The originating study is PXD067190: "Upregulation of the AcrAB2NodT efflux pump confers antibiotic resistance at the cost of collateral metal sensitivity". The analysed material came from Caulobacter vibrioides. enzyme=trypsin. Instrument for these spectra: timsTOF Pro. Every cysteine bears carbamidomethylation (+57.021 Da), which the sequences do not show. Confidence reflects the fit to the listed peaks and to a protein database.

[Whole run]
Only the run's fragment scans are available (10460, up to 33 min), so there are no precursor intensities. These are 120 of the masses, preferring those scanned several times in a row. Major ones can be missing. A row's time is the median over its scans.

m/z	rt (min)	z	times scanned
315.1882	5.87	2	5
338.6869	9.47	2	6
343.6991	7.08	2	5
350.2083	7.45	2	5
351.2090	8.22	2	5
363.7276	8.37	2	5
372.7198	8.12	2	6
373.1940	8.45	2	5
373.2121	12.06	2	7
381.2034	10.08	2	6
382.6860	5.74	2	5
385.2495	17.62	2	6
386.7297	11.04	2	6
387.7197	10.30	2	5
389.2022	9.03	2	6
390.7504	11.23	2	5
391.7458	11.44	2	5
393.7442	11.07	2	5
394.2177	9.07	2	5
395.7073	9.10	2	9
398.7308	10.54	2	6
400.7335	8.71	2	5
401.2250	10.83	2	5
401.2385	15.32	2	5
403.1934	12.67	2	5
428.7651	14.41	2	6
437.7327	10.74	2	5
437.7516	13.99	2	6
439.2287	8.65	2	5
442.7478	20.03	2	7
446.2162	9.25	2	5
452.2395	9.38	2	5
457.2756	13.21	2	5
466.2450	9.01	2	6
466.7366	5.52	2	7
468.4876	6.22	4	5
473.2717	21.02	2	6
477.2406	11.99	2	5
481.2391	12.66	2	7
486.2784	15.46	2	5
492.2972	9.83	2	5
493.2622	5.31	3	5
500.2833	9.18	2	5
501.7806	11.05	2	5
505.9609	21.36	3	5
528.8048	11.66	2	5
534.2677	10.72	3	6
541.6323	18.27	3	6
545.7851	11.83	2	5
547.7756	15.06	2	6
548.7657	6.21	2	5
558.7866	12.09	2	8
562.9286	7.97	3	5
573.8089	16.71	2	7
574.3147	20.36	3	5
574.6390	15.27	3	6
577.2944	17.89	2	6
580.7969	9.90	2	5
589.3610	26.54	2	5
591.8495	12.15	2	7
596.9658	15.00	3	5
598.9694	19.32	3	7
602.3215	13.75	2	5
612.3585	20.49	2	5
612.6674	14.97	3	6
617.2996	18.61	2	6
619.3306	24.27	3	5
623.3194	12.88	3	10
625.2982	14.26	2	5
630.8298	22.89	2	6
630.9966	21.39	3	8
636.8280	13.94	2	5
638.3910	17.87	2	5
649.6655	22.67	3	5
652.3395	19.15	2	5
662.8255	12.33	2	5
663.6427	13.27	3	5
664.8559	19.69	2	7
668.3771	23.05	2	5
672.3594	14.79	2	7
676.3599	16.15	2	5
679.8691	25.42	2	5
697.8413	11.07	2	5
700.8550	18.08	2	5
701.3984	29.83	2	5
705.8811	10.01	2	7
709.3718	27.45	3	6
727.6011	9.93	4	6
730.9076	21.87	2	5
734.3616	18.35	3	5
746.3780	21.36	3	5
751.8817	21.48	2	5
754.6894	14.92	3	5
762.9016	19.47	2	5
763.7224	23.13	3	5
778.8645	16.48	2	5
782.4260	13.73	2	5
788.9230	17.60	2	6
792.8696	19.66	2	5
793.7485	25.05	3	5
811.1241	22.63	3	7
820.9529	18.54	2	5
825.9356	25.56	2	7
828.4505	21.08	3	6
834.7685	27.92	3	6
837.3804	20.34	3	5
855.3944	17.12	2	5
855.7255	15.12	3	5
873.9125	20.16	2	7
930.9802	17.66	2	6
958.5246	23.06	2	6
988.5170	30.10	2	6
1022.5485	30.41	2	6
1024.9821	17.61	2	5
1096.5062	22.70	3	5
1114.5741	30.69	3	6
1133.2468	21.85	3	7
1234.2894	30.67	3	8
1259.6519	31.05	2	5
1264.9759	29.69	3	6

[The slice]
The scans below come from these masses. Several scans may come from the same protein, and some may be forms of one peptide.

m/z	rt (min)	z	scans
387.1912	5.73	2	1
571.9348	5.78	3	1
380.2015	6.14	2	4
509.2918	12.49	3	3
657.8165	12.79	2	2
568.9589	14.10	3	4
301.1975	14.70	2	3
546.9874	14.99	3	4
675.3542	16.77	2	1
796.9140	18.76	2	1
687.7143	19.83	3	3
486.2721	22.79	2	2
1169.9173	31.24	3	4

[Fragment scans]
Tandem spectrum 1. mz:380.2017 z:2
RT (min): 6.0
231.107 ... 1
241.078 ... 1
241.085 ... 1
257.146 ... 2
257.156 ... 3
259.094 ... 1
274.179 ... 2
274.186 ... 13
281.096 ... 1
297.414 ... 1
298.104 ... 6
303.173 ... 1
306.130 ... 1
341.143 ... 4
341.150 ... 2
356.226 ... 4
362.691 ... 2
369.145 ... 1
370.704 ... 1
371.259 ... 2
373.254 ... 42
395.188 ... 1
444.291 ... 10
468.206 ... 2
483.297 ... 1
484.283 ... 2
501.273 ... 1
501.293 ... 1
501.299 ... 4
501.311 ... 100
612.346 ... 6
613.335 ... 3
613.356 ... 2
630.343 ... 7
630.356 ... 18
Peptide call: EEGAVVR
Reliability: 99%
Close rivals: nothing close
From: HlyD family secretion protein (CC_0808, Q9AA03)
Fragment assignments:
274.186: y2
373.254: y3
444.291: y4
501.311: y5
630.356: y6
259.094: b2
356.226: y3-NH3
484.283: y5-NH3
612.346: y6-H2O
613.335: y6-NH3
241.085: b2-H2O
298.104: b3-H2O
369.145: b4-H2O
468.206: b5-H2O

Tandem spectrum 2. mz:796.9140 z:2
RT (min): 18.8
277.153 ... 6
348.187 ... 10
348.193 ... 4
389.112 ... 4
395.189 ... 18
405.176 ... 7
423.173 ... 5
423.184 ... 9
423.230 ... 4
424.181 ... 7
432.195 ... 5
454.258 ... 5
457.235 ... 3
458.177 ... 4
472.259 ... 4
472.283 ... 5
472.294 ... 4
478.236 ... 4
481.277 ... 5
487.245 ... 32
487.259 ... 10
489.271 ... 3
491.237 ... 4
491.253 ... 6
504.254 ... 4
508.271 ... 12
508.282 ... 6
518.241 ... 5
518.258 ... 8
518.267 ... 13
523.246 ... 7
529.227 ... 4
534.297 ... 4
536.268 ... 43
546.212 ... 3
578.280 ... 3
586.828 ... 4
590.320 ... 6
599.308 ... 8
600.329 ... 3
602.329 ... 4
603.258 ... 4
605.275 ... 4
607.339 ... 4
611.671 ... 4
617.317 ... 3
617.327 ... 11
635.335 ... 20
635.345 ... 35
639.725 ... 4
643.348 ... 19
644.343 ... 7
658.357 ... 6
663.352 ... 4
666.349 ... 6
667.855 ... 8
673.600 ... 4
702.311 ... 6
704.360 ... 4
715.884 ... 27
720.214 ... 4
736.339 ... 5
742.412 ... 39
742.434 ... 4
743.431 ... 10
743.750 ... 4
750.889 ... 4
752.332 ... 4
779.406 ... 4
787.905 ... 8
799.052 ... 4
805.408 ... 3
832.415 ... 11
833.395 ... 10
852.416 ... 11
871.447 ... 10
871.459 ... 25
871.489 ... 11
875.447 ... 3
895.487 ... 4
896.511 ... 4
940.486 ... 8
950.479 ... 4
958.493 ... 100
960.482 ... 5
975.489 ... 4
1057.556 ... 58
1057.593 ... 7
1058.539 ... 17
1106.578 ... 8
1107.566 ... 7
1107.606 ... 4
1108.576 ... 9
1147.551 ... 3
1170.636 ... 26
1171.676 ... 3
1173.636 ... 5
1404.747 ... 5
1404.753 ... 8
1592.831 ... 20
Peptide call: TSAYLVSEVRPQVSG
Reliability: 99%
Close rivals: nothing close
From: HlyD family secretion protein (CC_0808, Q9AA03)
Fragment assignments:
487.245: y5
643.348: y6
742.412: y7
871.459: y8
958.493: y9
1057.556: y10
1170.636: y11
1404.747: y13
423.184: b4
536.268: b5
635.335: b6
950.479: b9
1106.578: b10
666.349: b12^2+
715.884: b13^2+
940.486: y9-H2O
658.357: y12-H2O^2+
405.176: b4-H2O
518.258: b5-H2O
617.327: b6-H2O
704.360: b7-H2O
833.395: b8-H2O
750.889: b14-NH3^2+
395.189: a4
508.271: a5
607.339: a6
787.905: p-H2O^2+
277.153: int(YL)
348.193: int(AYL)

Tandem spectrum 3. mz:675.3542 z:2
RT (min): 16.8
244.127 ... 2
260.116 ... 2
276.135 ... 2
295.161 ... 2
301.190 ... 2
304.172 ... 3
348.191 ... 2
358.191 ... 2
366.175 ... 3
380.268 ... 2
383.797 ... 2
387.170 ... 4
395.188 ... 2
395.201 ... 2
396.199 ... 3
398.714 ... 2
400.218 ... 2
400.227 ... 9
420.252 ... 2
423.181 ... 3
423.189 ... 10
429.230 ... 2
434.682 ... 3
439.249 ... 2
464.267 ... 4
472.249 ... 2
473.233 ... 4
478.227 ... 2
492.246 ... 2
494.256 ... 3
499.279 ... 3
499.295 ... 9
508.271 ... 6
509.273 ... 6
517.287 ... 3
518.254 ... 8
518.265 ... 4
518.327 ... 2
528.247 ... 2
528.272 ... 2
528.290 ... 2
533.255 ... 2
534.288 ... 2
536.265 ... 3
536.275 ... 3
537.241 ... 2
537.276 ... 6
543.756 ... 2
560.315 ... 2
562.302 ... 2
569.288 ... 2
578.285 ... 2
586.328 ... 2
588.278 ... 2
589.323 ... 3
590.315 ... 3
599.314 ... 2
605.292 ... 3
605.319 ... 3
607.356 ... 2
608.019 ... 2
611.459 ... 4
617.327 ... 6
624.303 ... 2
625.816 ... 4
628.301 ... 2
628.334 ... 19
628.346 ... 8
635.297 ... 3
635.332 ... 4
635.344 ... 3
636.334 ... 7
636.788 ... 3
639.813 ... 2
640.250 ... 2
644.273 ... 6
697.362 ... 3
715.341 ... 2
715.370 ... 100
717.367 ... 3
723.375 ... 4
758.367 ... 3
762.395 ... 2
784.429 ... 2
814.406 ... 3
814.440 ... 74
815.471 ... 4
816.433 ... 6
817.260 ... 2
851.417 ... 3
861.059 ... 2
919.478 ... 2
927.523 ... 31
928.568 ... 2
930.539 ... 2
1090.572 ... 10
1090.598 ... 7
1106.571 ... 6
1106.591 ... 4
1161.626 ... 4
Relative to scan 2, the neutral mass is about 243.12 Da lighter. The peaks in common include that scan's b4, b5, b6 and b10. Moved by the same mass: scan 2's y5 to 244.127 (y2 here), y6 to 400.227 (y3 here), y7 to 499.295 (y4 here), y8 to 628.346 (y5 here), y9 to 715.370 (y6 here).
Peptide call: TSAYLVSEVRPQ
Reliability: 99%
Close rivals: nothing close
From: HlyD family secretion protein (CC_0808, Q9AA03)
Fragment assignments:
244.127: y2
400.227: y3
499.295: y4
628.346: y5
715.370: y6
358.191: y6^2+
814.440: y7
927.523: y8
464.267: y8^2+
1090.598: y9
1161.626: y10
423.189: b4
536.275: b5
635.344: b6
851.417: b8
1106.591: b10
697.362: y6-H2O
398.714: y7-H2O^2+
537.276: y9-NH3^2+
518.265: b5-H2O
617.327: b6-H2O
348.191: int(AYL)
472.249: int(SEVR)

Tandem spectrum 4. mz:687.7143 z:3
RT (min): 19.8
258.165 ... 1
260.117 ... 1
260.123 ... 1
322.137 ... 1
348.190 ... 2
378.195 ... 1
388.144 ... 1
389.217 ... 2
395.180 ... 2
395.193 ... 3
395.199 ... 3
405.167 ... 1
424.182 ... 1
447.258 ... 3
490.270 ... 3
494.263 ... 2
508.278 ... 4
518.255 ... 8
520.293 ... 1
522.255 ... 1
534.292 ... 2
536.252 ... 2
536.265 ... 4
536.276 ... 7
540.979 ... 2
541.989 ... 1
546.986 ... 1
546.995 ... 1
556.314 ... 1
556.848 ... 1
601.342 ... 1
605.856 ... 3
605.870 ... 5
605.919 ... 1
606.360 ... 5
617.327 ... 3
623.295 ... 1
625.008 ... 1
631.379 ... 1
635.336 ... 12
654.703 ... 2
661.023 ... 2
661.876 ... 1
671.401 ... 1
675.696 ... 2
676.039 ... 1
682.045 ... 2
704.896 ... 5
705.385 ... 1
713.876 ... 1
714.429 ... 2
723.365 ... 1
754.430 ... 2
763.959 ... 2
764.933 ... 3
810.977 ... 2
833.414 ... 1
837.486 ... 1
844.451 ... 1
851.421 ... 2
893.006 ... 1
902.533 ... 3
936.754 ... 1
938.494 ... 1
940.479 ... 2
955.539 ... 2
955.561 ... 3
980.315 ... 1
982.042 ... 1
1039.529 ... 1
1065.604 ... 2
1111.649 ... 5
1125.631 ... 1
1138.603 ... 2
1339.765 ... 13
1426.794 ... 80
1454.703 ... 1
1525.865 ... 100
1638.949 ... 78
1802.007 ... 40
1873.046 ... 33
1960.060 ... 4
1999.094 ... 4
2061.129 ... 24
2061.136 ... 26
Compared with scan 2, this peptide measures about 468.31 Da heavier. Recurring here: that scan's b5 and b6. Moved by the same mass: scan 2's y5 to 955.561 (y9 here), y6 to 1111.649 (y10 here), y8 to 1339.765 (y12 here), y9 to 1426.794 (y13 here), y10 to 1525.865 (y14 here).
Peptide call: TSAYLVSEVRPQVSGVIQK
Reliability: 99%
Close rivals: nothing close
From: HlyD family secretion protein (CC_0808, Q9AA03)
Fragment assignments:
631.379: y6
955.561: y9
1111.649: y10
605.870: y11^2+
1339.765: y12
1426.794: y13
1525.865: y14
1638.949: y15
1802.007: y16
601.342: y16^3+
1873.046: y17
1960.060: y18
260.123: b3
536.276: b5
635.336: b6
851.421: b8
661.876: y12-NH3^2+
704.896: y13-H2O^2+
705.385: y13-NH3^2+
754.430: y14-H2O^2+
810.977: y15-H2O^2+
893.006: y16-NH3^2+
518.255: b5-H2O
617.327: b6-H2O
508.278: a5
682.045: p-NH3^3+
2061.129: p
322.137: int(SAY)
348.190: int(AYL)
447.258: int(AYLV)

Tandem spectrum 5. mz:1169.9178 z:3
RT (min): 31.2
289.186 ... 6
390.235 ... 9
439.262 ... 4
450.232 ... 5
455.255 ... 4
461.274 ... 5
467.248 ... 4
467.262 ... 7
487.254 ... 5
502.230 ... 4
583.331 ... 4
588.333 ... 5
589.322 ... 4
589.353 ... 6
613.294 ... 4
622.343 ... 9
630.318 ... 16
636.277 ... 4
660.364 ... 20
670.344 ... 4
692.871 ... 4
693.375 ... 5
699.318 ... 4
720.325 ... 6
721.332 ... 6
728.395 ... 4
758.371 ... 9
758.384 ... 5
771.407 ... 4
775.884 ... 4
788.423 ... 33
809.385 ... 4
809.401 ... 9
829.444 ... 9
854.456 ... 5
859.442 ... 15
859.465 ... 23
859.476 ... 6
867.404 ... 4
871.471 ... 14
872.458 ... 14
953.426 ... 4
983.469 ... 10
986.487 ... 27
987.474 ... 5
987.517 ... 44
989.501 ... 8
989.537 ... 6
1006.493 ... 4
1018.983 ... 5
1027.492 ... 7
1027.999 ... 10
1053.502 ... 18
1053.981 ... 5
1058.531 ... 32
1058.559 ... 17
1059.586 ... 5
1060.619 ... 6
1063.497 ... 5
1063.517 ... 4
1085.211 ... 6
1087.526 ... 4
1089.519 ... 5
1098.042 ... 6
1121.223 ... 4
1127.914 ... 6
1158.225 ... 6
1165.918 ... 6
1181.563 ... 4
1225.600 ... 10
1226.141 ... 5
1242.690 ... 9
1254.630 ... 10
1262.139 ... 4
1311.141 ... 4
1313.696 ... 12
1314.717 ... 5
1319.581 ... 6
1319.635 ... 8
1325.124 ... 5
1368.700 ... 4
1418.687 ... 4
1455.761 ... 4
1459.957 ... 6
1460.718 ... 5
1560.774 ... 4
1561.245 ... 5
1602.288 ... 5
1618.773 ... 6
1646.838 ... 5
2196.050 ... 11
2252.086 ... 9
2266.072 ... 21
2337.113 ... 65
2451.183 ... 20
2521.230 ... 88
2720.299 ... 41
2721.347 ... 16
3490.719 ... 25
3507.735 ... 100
Peptide call: AGQPLYQIDPATYQAAYNSAAAALAQAQAQATAAK
Reliability: 99%
Close rivals: nothing close
From: HlyD family secretion protein (CC_0808, Q9AA03)
Fragment assignments:
289.186: y3
390.235: y4
461.274: y5
589.322: y6
660.364: y7
788.423: y8
859.465: y9
987.517: y10
1058.559: y11
1242.690: y13
1313.696: y14
692.871: y15^2+
728.395: y16^2+
467.262: b5
630.318: b6
758.384: b7
871.471: b8
986.487: b9
1418.687: b13
2266.072: b22
2337.113: b23
2521.230: b25
2720.299: b27
771.407: y8-NH3
450.232: b5-NH3
613.294: b6-NH3
854.456: b8-NH3
439.262: a5
3507.735: p
693.375: y15^2+ 13C

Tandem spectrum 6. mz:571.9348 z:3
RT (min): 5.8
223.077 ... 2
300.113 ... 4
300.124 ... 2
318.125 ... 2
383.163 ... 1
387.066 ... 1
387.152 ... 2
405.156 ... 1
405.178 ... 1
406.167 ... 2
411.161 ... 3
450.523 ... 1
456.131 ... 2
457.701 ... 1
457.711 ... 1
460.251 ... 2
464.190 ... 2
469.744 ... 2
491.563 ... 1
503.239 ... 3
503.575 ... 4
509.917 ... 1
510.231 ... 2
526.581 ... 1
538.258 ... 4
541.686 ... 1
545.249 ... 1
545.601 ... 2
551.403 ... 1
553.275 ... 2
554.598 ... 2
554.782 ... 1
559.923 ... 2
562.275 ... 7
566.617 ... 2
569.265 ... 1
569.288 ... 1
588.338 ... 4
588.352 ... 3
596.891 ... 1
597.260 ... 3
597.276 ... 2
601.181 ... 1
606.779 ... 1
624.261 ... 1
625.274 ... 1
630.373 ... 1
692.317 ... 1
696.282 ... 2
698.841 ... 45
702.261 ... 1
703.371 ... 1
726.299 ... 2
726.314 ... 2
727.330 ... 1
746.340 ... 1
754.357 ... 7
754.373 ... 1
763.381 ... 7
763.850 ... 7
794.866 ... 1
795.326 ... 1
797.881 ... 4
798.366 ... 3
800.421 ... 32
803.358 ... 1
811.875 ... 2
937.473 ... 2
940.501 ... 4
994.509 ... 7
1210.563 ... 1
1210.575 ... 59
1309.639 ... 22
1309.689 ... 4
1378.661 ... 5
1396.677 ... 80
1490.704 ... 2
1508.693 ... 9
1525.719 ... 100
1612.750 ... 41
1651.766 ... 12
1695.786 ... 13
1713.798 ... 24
Peptide call: TSESVSEGHPDKVADR
Reliability: 99%
Close rivals: nothing close
From: Methionine adenosyltransferase (CC_0050, Q9AC18)
Fragment assignments:
460.251: y4
588.352: y5
703.371: y6
800.421: y7
937.473: y8
994.509: y9
562.275: y10^2+
1210.575: y11
1309.639: y12
1396.677: y13
698.841: y13^2+
1525.719: y14
1612.750: y15
538.258: y15^3+
318.125: b3
405.156: b4
457.701: b9^2+
553.275: y10-H2O^2+
597.276: y11-NH3^2+
1378.661: y13-H2O
1508.693: y14-NH3
754.357: y14-H2O^2+
797.881: y15-H2O^2+
798.366: y15-NH3^2+
300.124: b3-H2O
387.152: b4-H2O
1713.798: p
411.161: int(SEGH)

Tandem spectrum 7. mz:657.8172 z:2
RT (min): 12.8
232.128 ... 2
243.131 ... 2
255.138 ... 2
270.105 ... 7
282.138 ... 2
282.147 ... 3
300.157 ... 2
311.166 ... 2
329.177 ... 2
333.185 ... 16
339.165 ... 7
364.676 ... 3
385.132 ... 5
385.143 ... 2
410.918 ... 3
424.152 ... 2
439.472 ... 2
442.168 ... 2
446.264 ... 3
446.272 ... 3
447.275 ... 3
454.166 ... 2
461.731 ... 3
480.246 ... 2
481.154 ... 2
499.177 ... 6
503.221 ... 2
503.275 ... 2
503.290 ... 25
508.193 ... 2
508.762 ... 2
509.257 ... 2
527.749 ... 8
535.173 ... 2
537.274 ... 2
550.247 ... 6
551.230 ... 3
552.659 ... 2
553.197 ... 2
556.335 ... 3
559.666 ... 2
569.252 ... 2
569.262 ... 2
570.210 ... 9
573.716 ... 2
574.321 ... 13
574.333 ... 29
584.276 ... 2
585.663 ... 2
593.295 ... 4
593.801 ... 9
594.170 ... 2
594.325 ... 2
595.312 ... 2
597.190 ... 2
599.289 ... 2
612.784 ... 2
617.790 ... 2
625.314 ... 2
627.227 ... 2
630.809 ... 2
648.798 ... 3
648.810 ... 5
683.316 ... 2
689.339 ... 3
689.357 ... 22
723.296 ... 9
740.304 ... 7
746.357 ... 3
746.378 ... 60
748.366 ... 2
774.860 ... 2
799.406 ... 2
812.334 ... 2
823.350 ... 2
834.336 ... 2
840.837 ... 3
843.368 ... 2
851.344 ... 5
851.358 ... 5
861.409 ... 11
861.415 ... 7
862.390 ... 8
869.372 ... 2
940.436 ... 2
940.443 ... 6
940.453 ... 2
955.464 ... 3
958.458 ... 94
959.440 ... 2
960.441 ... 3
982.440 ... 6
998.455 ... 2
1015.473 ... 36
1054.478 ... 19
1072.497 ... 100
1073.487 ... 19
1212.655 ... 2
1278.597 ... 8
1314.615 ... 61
Peptide call: EIGGPDGDAGLTGR
Reliability: 99%
Close rivals: nothing close
From: Methionine adenosyltransferase (CC_0050, Q9AC18)
Fragment assignments:
333.185: y3
446.272: y4
503.290: y5
574.333: y6
689.357: y7
746.378: y8
861.409: y9
958.458: y10
1015.473: y11
1072.497: y12
593.295: y13^2+
243.131: b2
300.157: b3
569.252: b6
812.334: b9
869.372: b10
982.440: b11
940.453: y10-H2O
998.455: y11-NH3
1054.478: y12-H2O
527.749: y12-H2O^2+
282.147: b3-H2O
339.165: b4-H2O
723.296: b8-H2O
851.358: b10-H2O
648.810: p-H2O^2+
270.105: int(GPD)
385.132: int(PDGD)

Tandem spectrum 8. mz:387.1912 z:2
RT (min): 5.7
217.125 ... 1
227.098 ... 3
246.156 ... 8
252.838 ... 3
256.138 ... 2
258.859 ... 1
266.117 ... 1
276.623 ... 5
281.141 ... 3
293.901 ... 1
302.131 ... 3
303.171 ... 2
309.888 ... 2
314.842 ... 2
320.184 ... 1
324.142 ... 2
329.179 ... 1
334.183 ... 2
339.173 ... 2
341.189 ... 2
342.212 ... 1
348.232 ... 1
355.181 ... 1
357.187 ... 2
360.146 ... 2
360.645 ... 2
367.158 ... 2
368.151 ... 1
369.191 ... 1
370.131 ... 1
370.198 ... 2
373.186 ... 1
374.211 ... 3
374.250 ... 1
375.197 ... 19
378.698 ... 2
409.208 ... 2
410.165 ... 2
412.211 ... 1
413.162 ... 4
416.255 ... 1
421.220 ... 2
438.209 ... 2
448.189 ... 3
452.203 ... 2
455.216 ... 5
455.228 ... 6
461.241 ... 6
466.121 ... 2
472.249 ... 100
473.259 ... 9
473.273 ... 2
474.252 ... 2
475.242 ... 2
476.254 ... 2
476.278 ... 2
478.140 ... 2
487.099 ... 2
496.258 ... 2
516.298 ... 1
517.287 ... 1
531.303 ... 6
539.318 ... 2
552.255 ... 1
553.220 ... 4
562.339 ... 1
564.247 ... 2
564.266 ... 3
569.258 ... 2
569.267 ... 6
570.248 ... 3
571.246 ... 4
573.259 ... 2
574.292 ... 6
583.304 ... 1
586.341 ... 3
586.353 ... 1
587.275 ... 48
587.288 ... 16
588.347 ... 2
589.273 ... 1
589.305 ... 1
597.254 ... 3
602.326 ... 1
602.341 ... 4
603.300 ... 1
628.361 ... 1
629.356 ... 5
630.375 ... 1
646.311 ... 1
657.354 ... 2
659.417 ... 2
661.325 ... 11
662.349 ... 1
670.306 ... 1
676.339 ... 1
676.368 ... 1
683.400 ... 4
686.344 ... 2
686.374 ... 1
Peptide call: SVDPEAR
Reliability: 98%
Close rivals: nothing close
From: Methionine adenosyltransferase (CC_0050, Q9AC18)
Fragment assignments:
246.156: y2
375.197: y3
472.249: y4
587.275: y5
686.344: y6
302.131: b3
357.187: y3-H2O
569.267: y5-H2O
570.248: y5-NH3
413.162: int(DPEA)

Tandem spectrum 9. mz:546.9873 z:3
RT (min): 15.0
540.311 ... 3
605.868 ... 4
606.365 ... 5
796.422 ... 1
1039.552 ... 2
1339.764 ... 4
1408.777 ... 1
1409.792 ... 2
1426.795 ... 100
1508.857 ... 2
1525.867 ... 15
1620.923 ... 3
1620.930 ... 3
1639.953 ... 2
Compared with scan 4, the neutral mass is about 422.18 Da lighter. Recurring here: scan 4's y11^2+, y12, y13 and y14.
Peptide call: LVSEVRPQVSGVIQK
Reliability: 85%
Close rivals: nothing close
From: HlyD family secretion protein (CC_0808, Q9AA03)
Fragment assignments:
605.868: y11^2+
1339.764: y12
1426.795: y13
1525.867: y14
1408.777: y13-H2O
1409.792: y13-NH3
1508.857: y14-NH3
606.365: y11^2+ 13C

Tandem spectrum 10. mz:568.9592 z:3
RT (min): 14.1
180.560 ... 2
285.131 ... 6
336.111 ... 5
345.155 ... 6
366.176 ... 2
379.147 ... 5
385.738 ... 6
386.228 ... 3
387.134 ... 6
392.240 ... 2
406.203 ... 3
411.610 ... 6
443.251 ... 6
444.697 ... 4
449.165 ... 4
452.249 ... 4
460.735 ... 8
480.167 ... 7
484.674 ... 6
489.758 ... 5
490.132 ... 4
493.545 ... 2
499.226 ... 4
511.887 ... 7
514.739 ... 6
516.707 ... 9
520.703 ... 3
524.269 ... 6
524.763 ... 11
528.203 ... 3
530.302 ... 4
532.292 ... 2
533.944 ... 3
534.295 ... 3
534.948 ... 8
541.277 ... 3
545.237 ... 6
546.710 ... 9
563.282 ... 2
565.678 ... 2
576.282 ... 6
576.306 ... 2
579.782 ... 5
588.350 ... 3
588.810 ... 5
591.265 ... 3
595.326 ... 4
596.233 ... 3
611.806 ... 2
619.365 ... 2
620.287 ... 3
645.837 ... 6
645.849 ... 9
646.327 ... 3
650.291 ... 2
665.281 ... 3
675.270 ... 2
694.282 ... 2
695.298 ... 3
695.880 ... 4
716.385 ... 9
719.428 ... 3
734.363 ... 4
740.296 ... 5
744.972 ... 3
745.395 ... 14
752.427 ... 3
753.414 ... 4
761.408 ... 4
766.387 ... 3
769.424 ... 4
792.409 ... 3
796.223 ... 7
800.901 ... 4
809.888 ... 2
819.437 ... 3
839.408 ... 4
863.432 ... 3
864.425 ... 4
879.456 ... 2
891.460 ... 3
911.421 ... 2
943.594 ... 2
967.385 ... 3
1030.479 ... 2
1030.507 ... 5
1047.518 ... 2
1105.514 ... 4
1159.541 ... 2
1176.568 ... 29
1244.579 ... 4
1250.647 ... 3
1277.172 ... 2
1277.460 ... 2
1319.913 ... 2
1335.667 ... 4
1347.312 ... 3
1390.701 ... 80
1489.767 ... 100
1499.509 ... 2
Peptide call: SQVTLEYDGNGRPLR
Reliability: 75%
Close rivals: nothing close
From: Methionine adenosyltransferase (CC_0050, Q9AC18), if the peptide is right
Fragment assignments:
1047.518: y9
524.269: y9^2+
1176.568: y10
1390.701: y12
1489.767: y13
745.395: y13^2+
1030.507: y9-NH3
1159.541: y10-NH3
579.782: y10-H2O^2+
800.901: y14-NH3^2+
563.282: p-NH3^3+
443.251: int(VTLE)

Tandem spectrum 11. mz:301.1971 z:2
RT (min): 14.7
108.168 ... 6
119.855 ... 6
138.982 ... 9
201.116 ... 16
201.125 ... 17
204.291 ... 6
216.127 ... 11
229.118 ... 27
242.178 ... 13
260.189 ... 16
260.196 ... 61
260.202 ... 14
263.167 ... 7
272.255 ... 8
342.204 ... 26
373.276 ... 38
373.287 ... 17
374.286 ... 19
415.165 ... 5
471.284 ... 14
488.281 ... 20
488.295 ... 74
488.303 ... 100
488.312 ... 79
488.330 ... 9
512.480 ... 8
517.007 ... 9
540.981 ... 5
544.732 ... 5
Peptide call: not identified

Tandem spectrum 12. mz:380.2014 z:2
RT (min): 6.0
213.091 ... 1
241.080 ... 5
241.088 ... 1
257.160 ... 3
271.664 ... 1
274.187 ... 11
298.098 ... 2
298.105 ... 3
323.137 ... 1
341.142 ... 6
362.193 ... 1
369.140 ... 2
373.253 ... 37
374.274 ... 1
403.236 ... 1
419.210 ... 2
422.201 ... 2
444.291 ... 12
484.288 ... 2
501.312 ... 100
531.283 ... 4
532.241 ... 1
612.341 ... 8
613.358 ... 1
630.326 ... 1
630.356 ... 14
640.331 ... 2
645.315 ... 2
The same precursor as scan 1 and at about the same time. The peaks in common include scan 1's y2, y3, y4, y5 and y6.
Peptide call: EEGAVVR
Reliability: 99%
Close rivals: nothing close
From: HlyD family secretion protein (CC_0808, Q9AA03)
Fragment assignments:
274.187: y2
373.253: y3
444.291: y4
501.312: y5
630.356: y6
257.160: y2-NH3
484.288: y5-NH3
612.341: y6-H2O
241.080: b2-H2O
298.105: b3-H2O
369.140: b4-H2O

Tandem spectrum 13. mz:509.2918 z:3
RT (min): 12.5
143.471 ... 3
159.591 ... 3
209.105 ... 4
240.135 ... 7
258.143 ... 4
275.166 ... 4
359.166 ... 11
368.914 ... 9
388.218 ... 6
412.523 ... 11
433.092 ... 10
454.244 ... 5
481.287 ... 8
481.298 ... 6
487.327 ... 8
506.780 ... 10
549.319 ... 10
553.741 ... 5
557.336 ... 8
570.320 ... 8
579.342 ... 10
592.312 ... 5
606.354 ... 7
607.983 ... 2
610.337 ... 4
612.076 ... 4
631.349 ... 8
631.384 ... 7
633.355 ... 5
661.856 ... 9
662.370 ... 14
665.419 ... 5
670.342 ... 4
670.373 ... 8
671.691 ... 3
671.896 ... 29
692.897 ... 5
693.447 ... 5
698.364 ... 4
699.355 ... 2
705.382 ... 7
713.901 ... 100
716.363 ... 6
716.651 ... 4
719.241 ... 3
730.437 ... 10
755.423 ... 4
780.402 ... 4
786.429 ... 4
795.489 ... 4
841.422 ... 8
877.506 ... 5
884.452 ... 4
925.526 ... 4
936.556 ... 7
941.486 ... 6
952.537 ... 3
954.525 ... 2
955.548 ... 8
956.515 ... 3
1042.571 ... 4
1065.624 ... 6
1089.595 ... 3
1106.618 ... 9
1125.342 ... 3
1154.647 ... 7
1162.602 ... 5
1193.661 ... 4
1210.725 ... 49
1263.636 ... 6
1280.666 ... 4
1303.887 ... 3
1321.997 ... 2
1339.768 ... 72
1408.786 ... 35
Compared with scan 4, the neutral mass is about 535.27 Da lighter. Recurring here: scan 4's y6, y9 and y12.
Peptide call: VSEVRPQVSGVIQK
Reliability: 98%
Close rivals: nothing close
From: HlyD family secretion protein (CC_0808, Q9AA03)
Fragment assignments:
275.166: y2
487.327: y4
631.384: y6
730.437: y7
955.548: y9
1210.725: y11
1339.768: y12
713.901: y13^2+
258.143: y2-NH3
1408.786: y13-H2O
705.382: y13-NH3^2+
877.506: b8-H2O
481.287: int(VRPQ)

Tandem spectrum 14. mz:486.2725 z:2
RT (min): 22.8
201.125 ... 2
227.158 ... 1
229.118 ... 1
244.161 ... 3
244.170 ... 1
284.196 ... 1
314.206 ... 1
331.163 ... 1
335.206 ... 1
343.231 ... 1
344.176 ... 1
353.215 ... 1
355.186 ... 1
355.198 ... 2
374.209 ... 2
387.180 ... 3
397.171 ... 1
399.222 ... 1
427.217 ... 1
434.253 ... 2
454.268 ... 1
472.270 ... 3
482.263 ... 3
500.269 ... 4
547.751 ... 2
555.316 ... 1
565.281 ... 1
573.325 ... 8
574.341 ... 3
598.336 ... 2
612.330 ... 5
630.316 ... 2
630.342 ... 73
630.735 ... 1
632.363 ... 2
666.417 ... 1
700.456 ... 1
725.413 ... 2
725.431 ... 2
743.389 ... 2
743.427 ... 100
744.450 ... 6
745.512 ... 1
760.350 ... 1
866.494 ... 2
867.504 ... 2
Peptide call: DILGSLEPK
Reliability: 99%
Close rivals: nothing close
From: Methionine adenosyltransferase (CC_0050, Q9AC18)
Fragment assignments:
244.161: y2
573.325: y5
630.342: y6
743.427: y7
229.118: b2
399.222: b4
355.198: y3-H2O
555.316: y5-H2O
612.330: y6-H2O
725.413: y7-H2O
201.125: a2
314.206: a3
284.196: int(ILG)
427.217: int(SLEP)

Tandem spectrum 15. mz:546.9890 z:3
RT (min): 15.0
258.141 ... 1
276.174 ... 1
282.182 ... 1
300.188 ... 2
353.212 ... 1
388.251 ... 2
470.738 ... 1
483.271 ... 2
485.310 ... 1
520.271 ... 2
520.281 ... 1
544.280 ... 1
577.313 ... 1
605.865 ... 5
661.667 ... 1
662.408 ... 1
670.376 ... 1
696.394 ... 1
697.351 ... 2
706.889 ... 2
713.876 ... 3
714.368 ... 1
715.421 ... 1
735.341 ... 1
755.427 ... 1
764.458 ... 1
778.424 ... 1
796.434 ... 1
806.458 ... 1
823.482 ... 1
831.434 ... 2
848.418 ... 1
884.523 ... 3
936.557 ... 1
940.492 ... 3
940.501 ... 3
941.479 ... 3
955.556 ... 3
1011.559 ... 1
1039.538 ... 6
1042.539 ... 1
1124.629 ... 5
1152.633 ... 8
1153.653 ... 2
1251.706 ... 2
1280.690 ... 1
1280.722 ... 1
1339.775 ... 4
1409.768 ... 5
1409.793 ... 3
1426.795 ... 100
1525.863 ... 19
The same precursor as scan 9 and at about the same time. The peaks in common include that scan's y11^2+, y12, y13 and y14.
Peptide call: LVSEVRPQVSGVIQK
Reliability: 99%
Close rivals: nothing close
From: HlyD family secretion protein (CC_0808, Q9AA03)
Fragment assignments:
388.251: y3
955.556: y9
605.865: y11^2+
1339.775: y12
670.376: y12^2+
1426.795: y13
1525.863: y14
300.188: b3
1152.633: b11
1251.706: b12
258.141: y2-NH3
1409.768: y13-NH3
282.182: b3-H2O

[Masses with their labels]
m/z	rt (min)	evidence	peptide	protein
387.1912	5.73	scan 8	SVDPEAR	Methionine adenosyltransferase (Q9AC18)
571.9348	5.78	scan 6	TSESVSEGHPDKVADR	Methionine adenosyltransferase (Q9AC18)
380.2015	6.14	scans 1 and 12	EEGAVVR	HlyD family secretion protein (Q9AA03)
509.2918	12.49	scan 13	VSEVRPQVSGVIQK	HlyD family secretion protein (Q9AA03)
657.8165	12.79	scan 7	EIGGPDGDAGLTGR	Methionine adenosyltransferase (Q9AC18)
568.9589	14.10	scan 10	SQVTLEYDGNGRPLR (uncertain)	Methionine adenosyltransferase (Q9AC18), if the peptide is right
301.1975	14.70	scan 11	unknown	-
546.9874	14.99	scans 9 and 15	LVSEVRPQVSGVIQK	HlyD family secretion protein (Q9AA03)
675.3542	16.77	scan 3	TSAYLVSEVRPQ	HlyD family secretion protein (Q9AA03)
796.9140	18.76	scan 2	TSAYLVSEVRPQVSG	HlyD family secretion protein (Q9AA03)
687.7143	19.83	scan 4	TSAYLVSEVRPQVSGVIQK	HlyD family secretion protein (Q9AA03)
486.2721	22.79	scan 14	DILGSLEPK	Methionine adenosyltransferase (Q9AC18)
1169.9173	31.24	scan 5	AGQPLYQIDPATYQAAYNSAAAALAQAQAQATAAK	HlyD family secretion protein (Q9AA03)

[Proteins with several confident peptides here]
- Scans 1, 2, 3, 4, 5, 9, 12, 13 and 15: 7 peptides of HlyD family secretion protein (CC_0808, Q9AA03). These scans cover residues 62-80 and 84-125 of its 388 residues.
- Scans 6, 7, 8 and 14: 4 peptides of Methionine adenosyltransferase (CC_0050, Q9AC18). These scans cover residues 9-24, 35-41, 77-85 and 252-265 of its 407 residues. Scan 10 may belong here too.